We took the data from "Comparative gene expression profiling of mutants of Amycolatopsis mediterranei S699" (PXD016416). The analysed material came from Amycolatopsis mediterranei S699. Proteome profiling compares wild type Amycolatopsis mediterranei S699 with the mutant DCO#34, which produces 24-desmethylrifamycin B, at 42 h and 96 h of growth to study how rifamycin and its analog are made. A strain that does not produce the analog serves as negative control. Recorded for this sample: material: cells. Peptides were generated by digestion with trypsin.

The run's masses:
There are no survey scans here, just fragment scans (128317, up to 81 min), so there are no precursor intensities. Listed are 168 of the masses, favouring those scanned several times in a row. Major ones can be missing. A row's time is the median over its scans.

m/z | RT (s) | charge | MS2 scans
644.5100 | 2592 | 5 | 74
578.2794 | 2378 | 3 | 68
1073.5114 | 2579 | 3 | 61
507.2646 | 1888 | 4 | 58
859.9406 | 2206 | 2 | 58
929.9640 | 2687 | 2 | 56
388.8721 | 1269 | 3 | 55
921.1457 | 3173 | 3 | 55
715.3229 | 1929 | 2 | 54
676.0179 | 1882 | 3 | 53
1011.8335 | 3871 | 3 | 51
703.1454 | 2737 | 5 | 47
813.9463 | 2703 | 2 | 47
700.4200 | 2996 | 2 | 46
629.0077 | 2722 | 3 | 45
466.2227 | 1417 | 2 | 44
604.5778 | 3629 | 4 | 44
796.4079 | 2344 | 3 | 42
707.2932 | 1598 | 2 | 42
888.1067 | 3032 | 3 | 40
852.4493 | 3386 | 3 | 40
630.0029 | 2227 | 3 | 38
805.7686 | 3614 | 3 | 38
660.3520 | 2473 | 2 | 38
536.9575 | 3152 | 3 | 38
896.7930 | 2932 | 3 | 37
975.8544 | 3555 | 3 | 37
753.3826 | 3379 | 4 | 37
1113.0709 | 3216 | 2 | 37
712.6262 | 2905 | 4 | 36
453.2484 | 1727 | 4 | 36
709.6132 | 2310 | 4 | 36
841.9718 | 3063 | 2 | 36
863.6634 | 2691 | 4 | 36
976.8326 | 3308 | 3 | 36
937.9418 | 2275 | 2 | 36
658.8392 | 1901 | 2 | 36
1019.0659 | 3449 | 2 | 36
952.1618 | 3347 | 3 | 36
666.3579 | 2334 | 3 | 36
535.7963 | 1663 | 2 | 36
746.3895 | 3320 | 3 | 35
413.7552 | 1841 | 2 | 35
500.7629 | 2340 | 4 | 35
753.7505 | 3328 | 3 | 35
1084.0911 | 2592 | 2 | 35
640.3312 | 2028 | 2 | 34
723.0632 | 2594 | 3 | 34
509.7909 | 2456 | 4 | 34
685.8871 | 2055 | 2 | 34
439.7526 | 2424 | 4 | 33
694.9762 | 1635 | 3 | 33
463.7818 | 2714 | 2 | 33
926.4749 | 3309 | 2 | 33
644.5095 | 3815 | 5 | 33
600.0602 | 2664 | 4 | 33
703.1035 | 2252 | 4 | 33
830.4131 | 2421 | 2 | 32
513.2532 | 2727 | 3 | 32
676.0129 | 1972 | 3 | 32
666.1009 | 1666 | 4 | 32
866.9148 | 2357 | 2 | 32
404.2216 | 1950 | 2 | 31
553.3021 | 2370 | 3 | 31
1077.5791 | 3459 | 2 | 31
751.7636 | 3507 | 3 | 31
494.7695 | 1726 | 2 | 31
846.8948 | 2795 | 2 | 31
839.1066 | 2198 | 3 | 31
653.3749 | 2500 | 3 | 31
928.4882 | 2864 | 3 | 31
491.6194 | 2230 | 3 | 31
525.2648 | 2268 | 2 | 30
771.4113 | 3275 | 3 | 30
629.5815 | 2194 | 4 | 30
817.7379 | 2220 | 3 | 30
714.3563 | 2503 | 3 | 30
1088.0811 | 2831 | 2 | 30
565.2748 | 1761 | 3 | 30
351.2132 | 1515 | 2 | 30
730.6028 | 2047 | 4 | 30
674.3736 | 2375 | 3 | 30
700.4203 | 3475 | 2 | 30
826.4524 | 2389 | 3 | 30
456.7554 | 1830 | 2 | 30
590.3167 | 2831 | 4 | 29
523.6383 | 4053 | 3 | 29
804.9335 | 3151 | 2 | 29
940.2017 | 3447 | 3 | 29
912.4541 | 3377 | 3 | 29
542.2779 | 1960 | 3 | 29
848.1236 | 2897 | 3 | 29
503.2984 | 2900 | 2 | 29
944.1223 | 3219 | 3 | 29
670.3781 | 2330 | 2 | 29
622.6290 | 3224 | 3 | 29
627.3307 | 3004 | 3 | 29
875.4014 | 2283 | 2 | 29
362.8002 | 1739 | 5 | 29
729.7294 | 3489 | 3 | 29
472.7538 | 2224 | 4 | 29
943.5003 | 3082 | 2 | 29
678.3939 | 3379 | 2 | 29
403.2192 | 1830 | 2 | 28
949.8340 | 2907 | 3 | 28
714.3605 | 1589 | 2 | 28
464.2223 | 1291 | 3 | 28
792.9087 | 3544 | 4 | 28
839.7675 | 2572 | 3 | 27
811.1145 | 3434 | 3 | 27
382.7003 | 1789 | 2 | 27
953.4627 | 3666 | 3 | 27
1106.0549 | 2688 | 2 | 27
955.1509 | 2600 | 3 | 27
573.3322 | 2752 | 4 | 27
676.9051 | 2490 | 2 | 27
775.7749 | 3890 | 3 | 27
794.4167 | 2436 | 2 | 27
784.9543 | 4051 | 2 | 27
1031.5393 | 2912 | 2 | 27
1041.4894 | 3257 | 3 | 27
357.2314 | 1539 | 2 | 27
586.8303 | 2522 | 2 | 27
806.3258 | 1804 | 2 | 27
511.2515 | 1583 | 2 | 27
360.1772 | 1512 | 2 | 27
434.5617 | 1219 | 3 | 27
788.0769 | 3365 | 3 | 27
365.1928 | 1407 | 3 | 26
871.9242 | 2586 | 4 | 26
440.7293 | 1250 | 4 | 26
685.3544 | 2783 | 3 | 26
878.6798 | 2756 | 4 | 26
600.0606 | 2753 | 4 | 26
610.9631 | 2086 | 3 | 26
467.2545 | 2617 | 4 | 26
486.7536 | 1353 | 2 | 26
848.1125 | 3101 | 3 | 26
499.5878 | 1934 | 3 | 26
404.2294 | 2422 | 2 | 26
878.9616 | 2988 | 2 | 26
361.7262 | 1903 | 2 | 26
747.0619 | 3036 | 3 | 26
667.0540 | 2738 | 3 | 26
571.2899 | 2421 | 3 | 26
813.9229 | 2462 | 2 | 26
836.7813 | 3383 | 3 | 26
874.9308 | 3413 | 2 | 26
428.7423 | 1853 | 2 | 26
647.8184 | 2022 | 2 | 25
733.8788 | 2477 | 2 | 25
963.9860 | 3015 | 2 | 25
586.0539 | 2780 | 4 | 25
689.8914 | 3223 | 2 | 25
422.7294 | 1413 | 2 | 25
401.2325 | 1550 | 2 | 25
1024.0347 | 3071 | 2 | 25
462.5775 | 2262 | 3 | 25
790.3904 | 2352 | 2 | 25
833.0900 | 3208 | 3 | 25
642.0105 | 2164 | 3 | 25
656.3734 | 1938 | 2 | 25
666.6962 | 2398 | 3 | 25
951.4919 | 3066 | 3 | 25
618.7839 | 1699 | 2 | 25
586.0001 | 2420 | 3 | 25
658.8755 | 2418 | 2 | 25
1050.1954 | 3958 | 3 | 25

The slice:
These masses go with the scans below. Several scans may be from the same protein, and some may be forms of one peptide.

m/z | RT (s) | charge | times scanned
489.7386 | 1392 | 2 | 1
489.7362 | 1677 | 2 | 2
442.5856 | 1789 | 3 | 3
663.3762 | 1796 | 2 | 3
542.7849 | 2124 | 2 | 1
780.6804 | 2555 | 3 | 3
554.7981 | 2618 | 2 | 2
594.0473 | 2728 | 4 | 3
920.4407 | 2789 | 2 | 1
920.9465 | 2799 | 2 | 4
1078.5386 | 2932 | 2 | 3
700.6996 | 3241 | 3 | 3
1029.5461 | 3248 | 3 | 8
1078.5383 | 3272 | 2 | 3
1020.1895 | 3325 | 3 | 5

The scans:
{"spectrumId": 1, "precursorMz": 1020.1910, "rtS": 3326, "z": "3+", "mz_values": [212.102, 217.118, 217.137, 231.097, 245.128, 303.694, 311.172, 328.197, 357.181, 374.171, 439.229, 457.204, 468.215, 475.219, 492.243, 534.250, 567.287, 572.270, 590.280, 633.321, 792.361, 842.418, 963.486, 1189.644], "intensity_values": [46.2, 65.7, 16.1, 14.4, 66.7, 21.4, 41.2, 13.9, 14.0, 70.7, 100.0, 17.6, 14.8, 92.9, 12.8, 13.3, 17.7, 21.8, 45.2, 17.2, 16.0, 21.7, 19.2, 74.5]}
Ions assigned:
- y2, 217.12
- y5, 590.28
- y26+++, 963.49
- b6, 633.32
- b11, 1189.64
- y4-H2O, 475.22
- y5-H2O, 572.27
- internal PNV, 311.17
- internal PFE, 374.17
- internal QPNV, 439.23
- internal PANGQ, 468.22
- internal PANGQV, 567.29
Call: AVADYLTDLKVPANGQVFQPNVQPFETP - possible
Source protein: Peptidase/hydrolase (RAM_25245, A0A9R0NZG3), if the peptide is right

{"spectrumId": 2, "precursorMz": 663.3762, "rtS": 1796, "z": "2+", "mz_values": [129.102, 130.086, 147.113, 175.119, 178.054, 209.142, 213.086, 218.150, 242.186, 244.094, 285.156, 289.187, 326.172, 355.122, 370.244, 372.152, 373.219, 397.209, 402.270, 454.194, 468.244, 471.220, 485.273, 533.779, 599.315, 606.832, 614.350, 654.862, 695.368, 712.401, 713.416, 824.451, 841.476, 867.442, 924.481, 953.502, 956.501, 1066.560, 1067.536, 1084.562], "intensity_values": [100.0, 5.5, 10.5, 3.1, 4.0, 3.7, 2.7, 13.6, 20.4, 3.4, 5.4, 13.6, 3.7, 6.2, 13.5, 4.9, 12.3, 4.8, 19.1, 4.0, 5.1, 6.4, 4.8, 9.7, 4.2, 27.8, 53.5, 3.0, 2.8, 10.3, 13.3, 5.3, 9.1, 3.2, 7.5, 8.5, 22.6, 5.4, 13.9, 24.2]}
Ions assigned:
- y1, 147.11
- y2, 218.15
- y3, 289.19
- y4, 402.27
- y6, 614.35
- y7, 713.42
- y8, 841.48
- y9, 956.50
- y10, 1084.56
- y11++, 606.83
- b2, 242.19
- b3, 370.24
- b4, 485.27
- b6, 712.40
- b8, 924.48
- y1-H2O, 129.10
- y1-NH3, 130.09
- y8-NH3, 824.45
- y10-H2O, 1066.56
- y10-NH3, 1067.54
- y10-H2O++, 533.78
- b4-NH3, 468.24
- b6-NH3, 695.37
- precursor-NH3++, 654.86
- internal PD, 213.09
- internal QD, 244.09
- internal PDI, 326.17
- internal QDQ, 372.15
- internal PDIA, 397.21
- internal QDQV, 471.22
Call: IKQDQVPDIAAK - confident
Source protein: Peptidase/hydrolase (RAM_25245, A0A9R0NZG3)

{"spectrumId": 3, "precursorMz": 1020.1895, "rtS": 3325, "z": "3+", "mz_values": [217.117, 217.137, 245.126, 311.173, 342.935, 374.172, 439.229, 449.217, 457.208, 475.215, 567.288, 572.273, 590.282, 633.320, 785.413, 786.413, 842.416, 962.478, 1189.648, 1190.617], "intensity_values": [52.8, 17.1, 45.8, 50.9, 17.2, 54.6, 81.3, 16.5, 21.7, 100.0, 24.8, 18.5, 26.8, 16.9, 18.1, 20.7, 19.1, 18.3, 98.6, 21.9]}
Ions assigned:
- y2, 217.12
- y5, 590.28
- b6, 633.32
- b9, 962.48
- b11, 1189.65
- y4-H2O, 475.22
- y5-H2O, 572.27
- internal PF, 245.13
- internal PFE, 374.17
- internal QPNV, 439.23
- internal PANGQV, 567.29
Call: AVADYLTDLKVPANGQVFQPNVQPFETP - possible
Source protein: Peptidase/hydrolase (RAM_25245, A0A9R0NZG3), if the peptide is right

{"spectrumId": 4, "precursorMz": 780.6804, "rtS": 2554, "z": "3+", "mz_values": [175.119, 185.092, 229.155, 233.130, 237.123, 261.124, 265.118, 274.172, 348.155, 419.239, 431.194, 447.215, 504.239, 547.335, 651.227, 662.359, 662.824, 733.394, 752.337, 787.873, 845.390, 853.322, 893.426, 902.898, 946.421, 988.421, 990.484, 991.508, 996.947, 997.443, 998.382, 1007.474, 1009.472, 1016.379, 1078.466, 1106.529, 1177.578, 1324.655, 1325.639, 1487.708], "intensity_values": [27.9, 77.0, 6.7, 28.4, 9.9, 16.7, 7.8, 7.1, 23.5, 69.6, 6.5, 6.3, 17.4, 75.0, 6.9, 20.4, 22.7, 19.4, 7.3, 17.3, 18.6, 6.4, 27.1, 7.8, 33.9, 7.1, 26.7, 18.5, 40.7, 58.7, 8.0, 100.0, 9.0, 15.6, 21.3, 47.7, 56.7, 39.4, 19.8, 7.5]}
Ions assigned:
- y1, 175.12
- y3, 419.24
- y4, 547.34
- y4++, 274.17
- y5, 662.36
- y6, 733.39
- y7, 893.43
- y7++, 447.22
- y8, 1007.47
- y8++, 504.24
- y9, 1106.53
- y10, 1177.58
- y11, 1324.66
- y11++, 662.82
- y12, 1487.71
- y13++, 787.87
- y14++, 845.39
- y15++, 902.90
- y16++, 946.42
- y17++, 996.95
- y18++, 1078.47
- b2, 185.09
- b3, 348.16
- b8, 853.32
- b9, 1016.38
- y17-NH3++, 988.42
- b4-H2O, 431.19
- b9-H2O, 998.38
- internal PY-CO, 233.13
- internal YT-CO, 237.12
- internal PY, 261.12
- internal YT, 265.12
- y17++ isotope, 997.44
Call: SPYTSDDSYFAVNC[Carbamidomethyl]ADKPFR - confident
Source protein: Peptidase/hydrolase (RAM_25245, A0A9R0NZG3)

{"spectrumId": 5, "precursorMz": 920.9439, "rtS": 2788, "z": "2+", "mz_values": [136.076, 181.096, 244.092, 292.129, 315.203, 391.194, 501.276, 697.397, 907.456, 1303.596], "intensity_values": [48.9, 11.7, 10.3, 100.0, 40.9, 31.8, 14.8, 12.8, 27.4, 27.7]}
Ions assigned:
- y3, 315.20
- y4, 501.28
- y6, 697.40
- b2, 292.13
- b3, 391.19
- immonium Y, 136.08
Call: YQVFSDTAAC[Carbamidomethyl]PVWPAK via the M+1 peak - probable
Source protein: Peptidase/hydrolase (RAM_25245, A0A9R0NZG3)

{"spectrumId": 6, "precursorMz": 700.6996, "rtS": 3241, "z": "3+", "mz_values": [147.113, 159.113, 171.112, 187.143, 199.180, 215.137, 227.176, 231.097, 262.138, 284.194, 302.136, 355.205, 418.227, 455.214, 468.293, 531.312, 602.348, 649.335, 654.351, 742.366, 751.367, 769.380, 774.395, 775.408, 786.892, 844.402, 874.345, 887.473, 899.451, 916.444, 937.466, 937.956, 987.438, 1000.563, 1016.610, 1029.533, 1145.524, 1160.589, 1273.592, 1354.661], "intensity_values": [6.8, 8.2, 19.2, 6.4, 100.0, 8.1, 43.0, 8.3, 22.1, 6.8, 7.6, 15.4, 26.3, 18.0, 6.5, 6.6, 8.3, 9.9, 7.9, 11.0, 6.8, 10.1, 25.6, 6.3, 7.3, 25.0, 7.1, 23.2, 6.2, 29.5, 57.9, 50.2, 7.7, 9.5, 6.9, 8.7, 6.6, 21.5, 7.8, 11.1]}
Ions assigned:
- y1, 147.11
- y2, 262.14
- y4, 418.23
- y5, 531.31
- y6, 602.35
- y8, 774.40
- y9, 887.47
- y10, 1000.56
- y11, 1160.59
- y12++, 649.34
- y13, 1354.66
- y14++, 751.37
- y15++, 786.89
- y16++, 844.40
- y18++, 937.47
- b2, 227.18
- y14-H2O++, 742.37
- a2, 199.18
- internal LG, 171.11
- internal ILG, 284.19
- internal SVD, 302.14
Call: LLSVDAFGHC[Carbamidomethyl]ILGDALGVDK - confident
Source protein: Peptidase/hydrolase (RAM_25245, A0A9R0NZG3)

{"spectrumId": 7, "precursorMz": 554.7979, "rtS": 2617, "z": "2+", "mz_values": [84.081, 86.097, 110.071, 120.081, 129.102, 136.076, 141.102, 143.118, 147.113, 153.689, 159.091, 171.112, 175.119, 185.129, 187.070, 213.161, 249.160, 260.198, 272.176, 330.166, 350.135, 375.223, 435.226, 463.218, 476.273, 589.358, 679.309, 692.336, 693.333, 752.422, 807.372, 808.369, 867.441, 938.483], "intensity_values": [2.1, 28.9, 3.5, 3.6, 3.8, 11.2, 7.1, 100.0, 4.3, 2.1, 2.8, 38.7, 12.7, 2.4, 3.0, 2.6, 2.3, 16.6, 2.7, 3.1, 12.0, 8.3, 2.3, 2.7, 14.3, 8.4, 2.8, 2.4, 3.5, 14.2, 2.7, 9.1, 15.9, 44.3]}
Ions assigned:
- y1, 147.11
- y2, 260.20
- y3, 375.22
- y4, 476.27
- y5, 589.36
- y6, 752.42
- y7, 867.44
- y8, 938.48
- b2, 171.11
- y1-H2O, 129.10
- a2, 143.12
- internal AD, 187.07
- internal LTD, 330.17
- internal ADY, 350.14
- internal ADYL, 463.22
- immonium K-NH3, 84.08
- immonium L/I, 86.10
- immonium Y, 136.08
Call: AVADYLTDLK - confident
Source protein: Peptidase/hydrolase (RAM_25245, A0A9R0NZG3)

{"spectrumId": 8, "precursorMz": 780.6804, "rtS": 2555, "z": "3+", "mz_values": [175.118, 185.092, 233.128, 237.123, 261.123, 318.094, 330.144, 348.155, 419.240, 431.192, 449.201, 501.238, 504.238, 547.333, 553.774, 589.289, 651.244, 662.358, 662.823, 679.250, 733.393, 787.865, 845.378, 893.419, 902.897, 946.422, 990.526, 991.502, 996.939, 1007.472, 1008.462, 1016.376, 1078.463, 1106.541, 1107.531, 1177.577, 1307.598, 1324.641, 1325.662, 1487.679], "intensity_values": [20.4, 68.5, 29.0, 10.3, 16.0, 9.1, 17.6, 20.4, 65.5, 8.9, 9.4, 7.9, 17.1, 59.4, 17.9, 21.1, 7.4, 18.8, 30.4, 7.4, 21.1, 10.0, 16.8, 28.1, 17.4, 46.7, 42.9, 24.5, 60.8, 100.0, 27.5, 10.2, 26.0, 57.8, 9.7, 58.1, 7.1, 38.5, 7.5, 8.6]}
Same precursor as scan 4 and at about the same time. Shared peaks include scan 4's y11, y11++, y13++, y14++, y15++, y16++, y17++ and y18++.
Ions assigned:
- y1, 175.12
- y3, 419.24
- y4, 547.33
- y5, 662.36
- y6, 733.39
- y7, 893.42
- y8, 1007.47
- y8++, 504.24
- y9, 1106.54
- y9++, 553.77
- y10, 1177.58
- y10++, 589.29
- y11, 1324.64
- y11++, 662.82
- y13++, 787.87
- y14++, 845.38
- y15++, 902.90
- y16++, 946.42
- y17++, 996.94
- y18++, 1078.46
- b2, 185.09
- b3, 348.16
- b4, 449.20
- b9, 1016.38
- y11-NH3, 1307.60
- b3-H2O, 330.14
- b4-H2O, 431.19
- internal PY-CO, 233.13
- internal PY, 261.12
- internal SDD, 318.09
- internal PYTSDD, 679.25
Call: SPYTSDDSYFAVNC[Carbamidomethyl]ADKPFR - confident
Source protein: Peptidase/hydrolase (RAM_25245, A0A9R0NZG3)

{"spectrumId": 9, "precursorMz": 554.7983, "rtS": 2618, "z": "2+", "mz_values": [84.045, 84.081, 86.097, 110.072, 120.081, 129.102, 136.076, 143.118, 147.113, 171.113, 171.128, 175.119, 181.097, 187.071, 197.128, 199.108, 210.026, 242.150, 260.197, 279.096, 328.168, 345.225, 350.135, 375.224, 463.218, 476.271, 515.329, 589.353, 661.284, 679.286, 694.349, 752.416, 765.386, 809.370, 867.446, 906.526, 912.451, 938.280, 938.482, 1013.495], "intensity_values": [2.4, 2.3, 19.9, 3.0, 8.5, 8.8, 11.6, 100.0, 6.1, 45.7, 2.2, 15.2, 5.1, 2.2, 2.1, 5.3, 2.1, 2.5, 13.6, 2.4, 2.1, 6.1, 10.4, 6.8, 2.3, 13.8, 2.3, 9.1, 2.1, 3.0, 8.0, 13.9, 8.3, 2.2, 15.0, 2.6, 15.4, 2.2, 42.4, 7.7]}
The same precursor as scan 7 and at about the same time. Shared peaks include that scan's y1, y2, y3, y4, y5, y6, y7 and y8.
Ions assigned:
- y1, 147.11
- y2, 260.20
- y3, 375.22
- y4, 476.27
- y5, 589.35
- y6, 752.42
- y7, 867.45
- y8, 938.48
- b2, 171.11
- b3, 242.15
- y1-H2O, 129.10
- a2, 143.12
- internal AD, 187.07
- internal DY, 279.10
- internal ADY, 350.14
- internal ADYL, 463.22
- immonium K-NH3, 84.08
- immonium L/I, 86.10
- immonium Y, 136.08
Call: AVADYLTDLK - confident
Source protein: Peptidase/hydrolase (RAM_25245, A0A9R0NZG3)

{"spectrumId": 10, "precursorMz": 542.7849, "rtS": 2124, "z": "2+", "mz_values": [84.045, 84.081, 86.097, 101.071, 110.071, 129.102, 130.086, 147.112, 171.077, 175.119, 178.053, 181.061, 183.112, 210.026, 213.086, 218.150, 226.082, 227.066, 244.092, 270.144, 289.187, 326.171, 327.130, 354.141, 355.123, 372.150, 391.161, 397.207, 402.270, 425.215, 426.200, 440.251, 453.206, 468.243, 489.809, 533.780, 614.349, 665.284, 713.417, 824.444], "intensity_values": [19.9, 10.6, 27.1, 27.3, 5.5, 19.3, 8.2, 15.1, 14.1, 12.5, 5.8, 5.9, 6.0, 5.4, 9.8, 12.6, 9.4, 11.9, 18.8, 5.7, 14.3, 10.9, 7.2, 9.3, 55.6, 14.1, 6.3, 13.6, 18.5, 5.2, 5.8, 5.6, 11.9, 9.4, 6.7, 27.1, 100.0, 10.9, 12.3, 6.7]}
Relative to scan 2, the neutral mass is about 241.18 Da lighter. Recurring here: that scan's y1, y2, y3, y4, y6 and y7. Moved by the same mass: scan 2's b4 to 244.09 (b2 here).
Ions assigned:
- y1, 147.11
- y2, 218.15
- y3, 289.19
- y4, 402.27
- y6, 614.35
- y7, 713.42
- b2, 244.09
- b3, 372.15
- y1-H2O, 129.10
- y1-NH3, 130.09
- y8-NH3, 824.44
- b2-H2O, 226.08
- b2-NH3, 227.07
- b3-H2O, 354.14
- b3-NH3, 355.12
- b4-H2O, 453.21
- b6-H2O, 665.28
- a1, 101.07
- precursor-H2O++, 533.78
- internal PD, 213.09
- internal PDI, 326.17
- internal PDIA, 397.21
- internal PDIAA, 468.24
- immonium Q-NH3, 84.05
- immonium K-NH3, 84.08
- immonium L/I, 86.10
Call: QDQVPDIAAK - confident
Source protein: Peptidase/hydrolase (RAM_25245, A0A9R0NZG3)

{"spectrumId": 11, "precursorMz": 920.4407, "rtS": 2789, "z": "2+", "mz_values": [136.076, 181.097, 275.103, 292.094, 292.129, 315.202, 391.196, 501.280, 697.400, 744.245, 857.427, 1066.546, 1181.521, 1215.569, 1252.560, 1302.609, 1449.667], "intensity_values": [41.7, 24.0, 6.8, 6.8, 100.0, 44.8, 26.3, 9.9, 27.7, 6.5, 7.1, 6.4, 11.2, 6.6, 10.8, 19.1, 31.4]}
Ions assigned:
- y3, 315.20
- y4, 501.28
- y6, 697.40
- y7, 857.43
- y11, 1215.57
- y12, 1302.61
- y13, 1449.67
- b2, 292.13
- b3, 391.20
- b2-NH3, 275.10
- immonium Y, 136.08
Call: YQVFSDTAAC[Carbamidomethyl]PVWPAK - confident
Source protein: Peptidase/hydrolase (RAM_25245, A0A9R0NZG3)

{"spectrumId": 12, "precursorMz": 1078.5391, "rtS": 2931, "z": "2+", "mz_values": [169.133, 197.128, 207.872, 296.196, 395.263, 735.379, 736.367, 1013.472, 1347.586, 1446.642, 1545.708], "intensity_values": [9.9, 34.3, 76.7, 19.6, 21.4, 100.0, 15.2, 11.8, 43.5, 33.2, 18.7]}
Ions assigned:
- y6, 735.38
- y8, 1013.47
- y11, 1347.59
- y12, 1446.64
- y13, 1545.71
- internal VP-CO, 169.13
- internal VP, 197.13
- internal VPV, 296.20
- internal VPVV, 395.26
Call: TDVPVVVVGNYYDPATQYR - probable
Source protein: Peptidase/hydrolase (RAM_25245, A0A9R0NZG3)

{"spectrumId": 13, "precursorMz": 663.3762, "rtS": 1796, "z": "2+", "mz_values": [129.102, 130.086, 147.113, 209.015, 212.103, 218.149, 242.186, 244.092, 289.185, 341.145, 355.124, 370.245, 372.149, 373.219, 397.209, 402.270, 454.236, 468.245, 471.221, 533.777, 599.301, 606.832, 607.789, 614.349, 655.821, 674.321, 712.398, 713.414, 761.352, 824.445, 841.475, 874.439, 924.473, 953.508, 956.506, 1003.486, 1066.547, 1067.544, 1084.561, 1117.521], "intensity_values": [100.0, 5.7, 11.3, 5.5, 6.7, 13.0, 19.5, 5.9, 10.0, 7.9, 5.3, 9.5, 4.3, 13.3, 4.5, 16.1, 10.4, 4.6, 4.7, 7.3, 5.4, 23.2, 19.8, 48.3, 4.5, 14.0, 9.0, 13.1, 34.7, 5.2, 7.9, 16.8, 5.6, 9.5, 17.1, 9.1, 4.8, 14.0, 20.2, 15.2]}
The same precursor as scan 2 and at about the same time. Recurring here: that scan's y3, y4, y6, y7, y8, y9, y10 and y11++.
Ions assigned:
- y1, 147.11
- y2, 218.15
- y3, 289.19
- y4, 402.27
- y6, 614.35
- y7, 713.41
- y8, 841.48
- y9, 956.51
- y10, 1084.56
- y11++, 606.83
- b2, 242.19
- b3, 370.25
- b6, 712.40
- b8, 924.47
- y1-H2O, 129.10
- y1-NH3, 130.09
- y8-NH3, 824.45
- y10-H2O, 1066.55
- y10-NH3, 1067.54
- y10-H2O++, 533.78
- b4-NH3, 468.25
- internal QD, 244.09
- internal QDQ, 372.15
- internal PDIA, 397.21
- internal QDQV, 471.22
Call: IKQDQVPDIAAK - confident
Source protein: Peptidase/hydrolase (RAM_25245, A0A9R0NZG3)
Further peaks fit a co-eluting peptide: LPNELSGGEQQR (2+, m/z 664.33): y6 674.32, y7 761.35, y8 874.44, y10 1117.52

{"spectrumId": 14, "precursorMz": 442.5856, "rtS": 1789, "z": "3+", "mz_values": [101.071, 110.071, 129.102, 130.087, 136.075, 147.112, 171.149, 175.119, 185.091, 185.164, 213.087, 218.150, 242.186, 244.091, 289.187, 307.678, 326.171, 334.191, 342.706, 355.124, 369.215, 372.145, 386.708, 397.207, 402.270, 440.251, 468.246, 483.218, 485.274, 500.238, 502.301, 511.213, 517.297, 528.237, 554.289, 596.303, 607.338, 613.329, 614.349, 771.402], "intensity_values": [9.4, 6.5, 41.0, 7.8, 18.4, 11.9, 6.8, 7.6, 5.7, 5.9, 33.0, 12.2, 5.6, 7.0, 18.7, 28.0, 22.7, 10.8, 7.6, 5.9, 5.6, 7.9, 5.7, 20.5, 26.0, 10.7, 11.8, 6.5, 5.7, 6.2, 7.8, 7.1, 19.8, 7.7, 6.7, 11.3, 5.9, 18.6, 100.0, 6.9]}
The same neutral mass as scan 2, at another charge and at about the same time. The peaks in common include that scan's b2, b4, y1, y2, y3, y4 and y6.
Ions assigned:
- y1, 147.11
- y2, 218.15
- y3, 289.19
- y4, 402.27
- y5, 517.30
- y6, 614.35
- y6++, 307.68
- b2, 242.19
- b4, 485.27
- b5, 613.33
- y1-H2O, 129.10
- y1-NH3, 130.09
- b4-NH3, 468.25
- b5-NH3, 596.30
- internal PD-CO, 185.09
- internal PD, 213.09
- internal QD, 244.09
- internal PDI, 326.17
- internal PDIA, 397.21
- immonium Q, 101.07
Call: IKQDQVPDIAAK - confident
Source protein: Peptidase/hydrolase (RAM_25245, A0A9R0NZG3)

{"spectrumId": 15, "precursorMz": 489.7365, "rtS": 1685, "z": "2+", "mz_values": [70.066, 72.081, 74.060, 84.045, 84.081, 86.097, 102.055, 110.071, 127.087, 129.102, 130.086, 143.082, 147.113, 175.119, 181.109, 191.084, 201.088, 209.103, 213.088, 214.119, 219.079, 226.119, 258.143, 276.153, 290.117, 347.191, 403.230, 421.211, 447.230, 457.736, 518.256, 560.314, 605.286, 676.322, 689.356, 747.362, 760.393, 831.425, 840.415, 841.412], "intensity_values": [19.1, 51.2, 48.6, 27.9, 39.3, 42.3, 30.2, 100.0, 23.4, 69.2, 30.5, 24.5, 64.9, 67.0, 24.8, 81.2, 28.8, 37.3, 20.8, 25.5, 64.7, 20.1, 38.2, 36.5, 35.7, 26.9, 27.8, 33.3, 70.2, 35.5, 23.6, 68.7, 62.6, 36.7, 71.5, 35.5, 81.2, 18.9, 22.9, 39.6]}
Ions assigned:
- y1, 175.12
- y4, 447.23
- y5, 560.31
- y6, 689.36
- y7, 760.39
- y8, 831.43
- b2, 219.08
- b3, 290.12
- b3-CH4SO, 226.12
- a2, 191.08
- precursor-CH4SO++, 457.74
- immonium T, 74.06
- immonium E-H2O, 84.05
- immonium L/I, 86.10
- immonium E, 102.06
Call: M[Oxidation]AAELGNTR - confident
Source protein: Peptidase/hydrolase (RAM_25245, A0A9R0NZG3)
Further peaks fit a co-eluting peptide: ETAASDIDR (2+, m/z 489.23): y3 403.23, y4 518.26, y5 605.29, y6 676.32, y7 747.36

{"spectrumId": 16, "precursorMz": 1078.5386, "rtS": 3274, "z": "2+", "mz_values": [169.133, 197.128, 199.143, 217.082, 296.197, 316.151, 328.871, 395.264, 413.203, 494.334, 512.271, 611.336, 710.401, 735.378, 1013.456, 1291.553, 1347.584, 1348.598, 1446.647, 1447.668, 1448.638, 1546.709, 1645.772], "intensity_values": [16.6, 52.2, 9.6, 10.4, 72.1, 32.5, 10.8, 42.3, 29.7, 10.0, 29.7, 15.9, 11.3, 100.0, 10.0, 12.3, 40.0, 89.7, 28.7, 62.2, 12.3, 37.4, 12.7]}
The same precursor as scan 12, but 6 min later. The peaks in common include that scan's y6, y8, y11 and y12.
Ions assigned:
- y6, 735.38
- y8, 1013.46
- y11, 1347.58
- y12, 1446.65
- b2, 217.08
- b3, 316.15
- b4, 413.20
- b5, 512.27
- b6, 611.34
- b7, 710.40
- internal VP-CO, 169.13
- internal VP, 197.13
- internal VV, 199.14
- internal VPV, 296.20
- internal VPVV, 395.26
- internal PVVVV, 494.33
Call: TDVPVVVVGNYYDPATQYR - confident
Source protein: Peptidase/hydrolase (RAM_25245, A0A9R0NZG3)

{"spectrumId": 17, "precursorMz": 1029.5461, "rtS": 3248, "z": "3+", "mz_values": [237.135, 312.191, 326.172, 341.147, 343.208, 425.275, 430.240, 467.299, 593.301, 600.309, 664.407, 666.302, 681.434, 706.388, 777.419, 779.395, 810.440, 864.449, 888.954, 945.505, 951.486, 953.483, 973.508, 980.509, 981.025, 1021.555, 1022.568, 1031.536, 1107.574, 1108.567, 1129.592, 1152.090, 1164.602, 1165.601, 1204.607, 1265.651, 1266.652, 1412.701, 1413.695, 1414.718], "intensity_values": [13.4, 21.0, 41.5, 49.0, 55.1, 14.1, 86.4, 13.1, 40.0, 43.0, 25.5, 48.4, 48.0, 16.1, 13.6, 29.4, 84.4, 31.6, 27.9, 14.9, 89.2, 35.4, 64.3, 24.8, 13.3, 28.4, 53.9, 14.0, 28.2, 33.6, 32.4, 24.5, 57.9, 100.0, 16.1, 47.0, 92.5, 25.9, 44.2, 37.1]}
Ions assigned:
- y3, 343.21
- y4, 430.24
- y5, 593.30
- y6, 706.39
- y7, 777.42
- y8, 864.45
- y9, 951.49
- y11, 1107.57
- y12, 1164.60
- y13, 1265.65
- y14, 1412.70
- b4, 467.30
- b6, 681.43
- b10, 1021.56
- b6-NH3, 664.41
- b18-NH3++, 953.48
- internal PIT, 312.19
- internal DPL, 326.17
- internal PGAD, 341.15
- internal PITL, 425.28
- y14 isotope, 1413.70
Call: KQPITLPGADPLDISQFTGGVSSALYSPAR - probable
Source protein: Peptidase/hydrolase (RAM_25245, A0A9R0NZG3)

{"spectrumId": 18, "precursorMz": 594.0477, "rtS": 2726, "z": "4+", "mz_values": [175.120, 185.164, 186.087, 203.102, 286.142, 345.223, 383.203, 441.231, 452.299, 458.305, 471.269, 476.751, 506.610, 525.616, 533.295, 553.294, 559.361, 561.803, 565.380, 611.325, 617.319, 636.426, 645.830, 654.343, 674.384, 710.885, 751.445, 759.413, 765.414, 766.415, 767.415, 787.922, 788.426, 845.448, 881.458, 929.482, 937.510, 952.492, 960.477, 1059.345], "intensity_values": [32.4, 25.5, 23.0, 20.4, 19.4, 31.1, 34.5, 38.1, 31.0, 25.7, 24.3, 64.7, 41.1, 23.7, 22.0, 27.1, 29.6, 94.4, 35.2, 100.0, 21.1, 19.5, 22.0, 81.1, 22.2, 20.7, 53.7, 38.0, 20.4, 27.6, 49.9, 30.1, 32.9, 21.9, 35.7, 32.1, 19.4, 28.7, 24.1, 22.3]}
Ions assigned: no assignments
Call: unidentified
Some peaks fit a peptide that may have been co-isolated: RPVVIADADGNDTIAVR (3+, m/z 594.65): y1 175.12, y3 345.22, b4 452.30, y4 458.31, b5 565.38, y6 674.38, b7 751.45, y7 788.43, y8 845.45, b9 937.51, y9 960.48

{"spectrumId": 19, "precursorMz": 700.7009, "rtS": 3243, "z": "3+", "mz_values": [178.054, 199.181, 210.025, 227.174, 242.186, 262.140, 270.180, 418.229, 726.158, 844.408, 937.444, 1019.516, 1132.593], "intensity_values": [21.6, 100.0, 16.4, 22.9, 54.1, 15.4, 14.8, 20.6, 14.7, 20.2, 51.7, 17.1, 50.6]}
The same precursor as scan 6 and at about the same time. The peaks in common include that scan's b2, y2, y4 and y16++.
Ions assigned:
- y2, 262.14
- y4, 418.23
- y16++, 844.41
- b2, 227.17
- a2, 199.18
- internal LGV, 270.18
Call: LLSVDAFGHC[Carbamidomethyl]ILGDALGVDK - possible
Source protein: Peptidase/hydrolase (RAM_25245, A0A9R0NZG3), if the peptide is right

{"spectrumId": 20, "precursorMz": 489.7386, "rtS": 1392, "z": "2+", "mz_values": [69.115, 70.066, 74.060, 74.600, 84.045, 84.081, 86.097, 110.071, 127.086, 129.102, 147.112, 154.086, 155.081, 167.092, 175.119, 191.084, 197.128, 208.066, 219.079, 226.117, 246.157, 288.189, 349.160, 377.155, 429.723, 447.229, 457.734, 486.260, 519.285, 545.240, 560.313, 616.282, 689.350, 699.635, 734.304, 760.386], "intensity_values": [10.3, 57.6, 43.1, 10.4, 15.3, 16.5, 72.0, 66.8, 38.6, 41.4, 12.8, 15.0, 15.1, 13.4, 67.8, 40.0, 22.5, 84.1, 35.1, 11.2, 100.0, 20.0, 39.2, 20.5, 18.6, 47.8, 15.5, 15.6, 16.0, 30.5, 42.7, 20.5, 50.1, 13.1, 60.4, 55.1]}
Same precursor as scan 15, but 5 min earlier. Shared peaks include that scan's b2, y1, y4, y5, y6 and y7.
Ions assigned:
- y1, 175.12
- y4, 447.23
- y5, 560.31
- y6, 689.35
- y7, 760.39
- b2, 219.08
- b2-CH4SO, 155.08
- b3-CH4SO, 226.12
- a2, 191.08
- precursor-CH4SO++, 457.73
- immonium T, 74.06
- immonium E-H2O, 84.05
- immonium L/I, 86.10
Call: M[Oxidation]AAELGNTR - confident
Source protein: Peptidase/hydrolase (RAM_25245, A0A9R0NZG3)

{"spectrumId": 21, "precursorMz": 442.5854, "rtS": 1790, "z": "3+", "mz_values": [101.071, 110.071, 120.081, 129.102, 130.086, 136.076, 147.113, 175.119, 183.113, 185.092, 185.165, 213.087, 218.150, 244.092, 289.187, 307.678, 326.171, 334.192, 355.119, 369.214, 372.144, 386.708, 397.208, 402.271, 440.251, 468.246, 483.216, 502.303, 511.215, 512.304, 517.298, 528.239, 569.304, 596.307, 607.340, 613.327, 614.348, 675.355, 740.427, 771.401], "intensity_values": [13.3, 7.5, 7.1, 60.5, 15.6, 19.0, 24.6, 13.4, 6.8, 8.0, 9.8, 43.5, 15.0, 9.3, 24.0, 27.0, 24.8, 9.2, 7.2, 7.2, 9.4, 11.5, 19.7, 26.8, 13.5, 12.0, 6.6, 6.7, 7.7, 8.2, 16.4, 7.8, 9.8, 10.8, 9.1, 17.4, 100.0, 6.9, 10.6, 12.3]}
Same precursor as scan 14 and at about the same time. Shared peaks include that scan's b5, y1, y2, y3, y4, y5, y6 and y6++.
Ions assigned:
- y1, 147.11
- y2, 218.15
- y3, 289.19
- y4, 402.27
- y5, 517.30
- y6, 614.35
- y6++, 307.68
- b5, 613.33
- y1-H2O, 129.10
- y1-NH3, 130.09
- b4-NH3, 468.25
- b5-NH3, 596.31
- internal PD-CO, 185.09
- internal PD, 213.09
- internal QD, 244.09
- internal PDI, 326.17
- internal PDIA, 397.21
- immonium Q, 101.07
Call: IKQDQVPDIAAK - confident
Source protein: Peptidase/hydrolase (RAM_25245, A0A9R0NZG3)

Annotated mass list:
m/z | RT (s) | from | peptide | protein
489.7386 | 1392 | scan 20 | M[Oxidation]AAELGNTR | Peptidase/hydrolase (A0A9R0NZG3)
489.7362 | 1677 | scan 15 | M[Oxidation]AAELGNTR | Peptidase/hydrolase (A0A9R0NZG3)
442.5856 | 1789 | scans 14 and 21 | IKQDQVPDIAAK | Peptidase/hydrolase (A0A9R0NZG3)
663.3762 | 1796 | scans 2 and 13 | IKQDQVPDIAAK | Peptidase/hydrolase (A0A9R0NZG3)
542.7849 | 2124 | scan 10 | QDQVPDIAAK | Peptidase/hydrolase (A0A9R0NZG3)
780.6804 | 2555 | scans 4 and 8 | SPYTSDDSYFAVNC[Carbamidomethyl]ADKPFR | Peptidase/hydrolase (A0A9R0NZG3)
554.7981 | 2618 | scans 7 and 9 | AVADYLTDLK | Peptidase/hydrolase (A0A9R0NZG3)
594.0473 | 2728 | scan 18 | unlabelled | -
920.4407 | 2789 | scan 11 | YQVFSDTAAC[Carbamidomethyl]PVWPAK | Peptidase/hydrolase (A0A9R0NZG3)
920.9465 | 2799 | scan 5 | YQVFSDTAAC[Carbamidomethyl]PVWPAK via the M+1 peak | Peptidase/hydrolase (A0A9R0NZG3)
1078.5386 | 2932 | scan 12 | TDVPVVVVGNYYDPATQYR | Peptidase/hydrolase (A0A9R0NZG3)
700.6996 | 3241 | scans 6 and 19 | LLSVDAFGHC[Carbamidomethyl]ILGDALGVDK | Peptidase/hydrolase (A0A9R0NZG3)
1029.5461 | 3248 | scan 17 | KQPITLPGADPLDISQFTGGVSSALYSPAR | Peptidase/hydrolase (A0A9R0NZG3)
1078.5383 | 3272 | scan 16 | TDVPVVVVGNYYDPATQYR | Peptidase/hydrolase (A0A9R0NZG3)
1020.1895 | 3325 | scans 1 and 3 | AVADYLTDLKVPANGQVFQPNVQPFETP (uncertain) | Peptidase/hydrolase (A0A9R0NZG3), if the peptide is right

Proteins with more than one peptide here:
- Scans 2, 4, 5, 6, 7, 8, 9, 10, 11, 12, 13, 14, 15, 16, 17, 20 and 21: 9 peptides of Peptidase/hydrolase (RAM_25245, A0A9R0NZG3). These scans cover residues 309-338, 385-416, 427-442, 455-473 and 478-516 of its 534 residues. Scans 1, 3 and 19 may belong here too.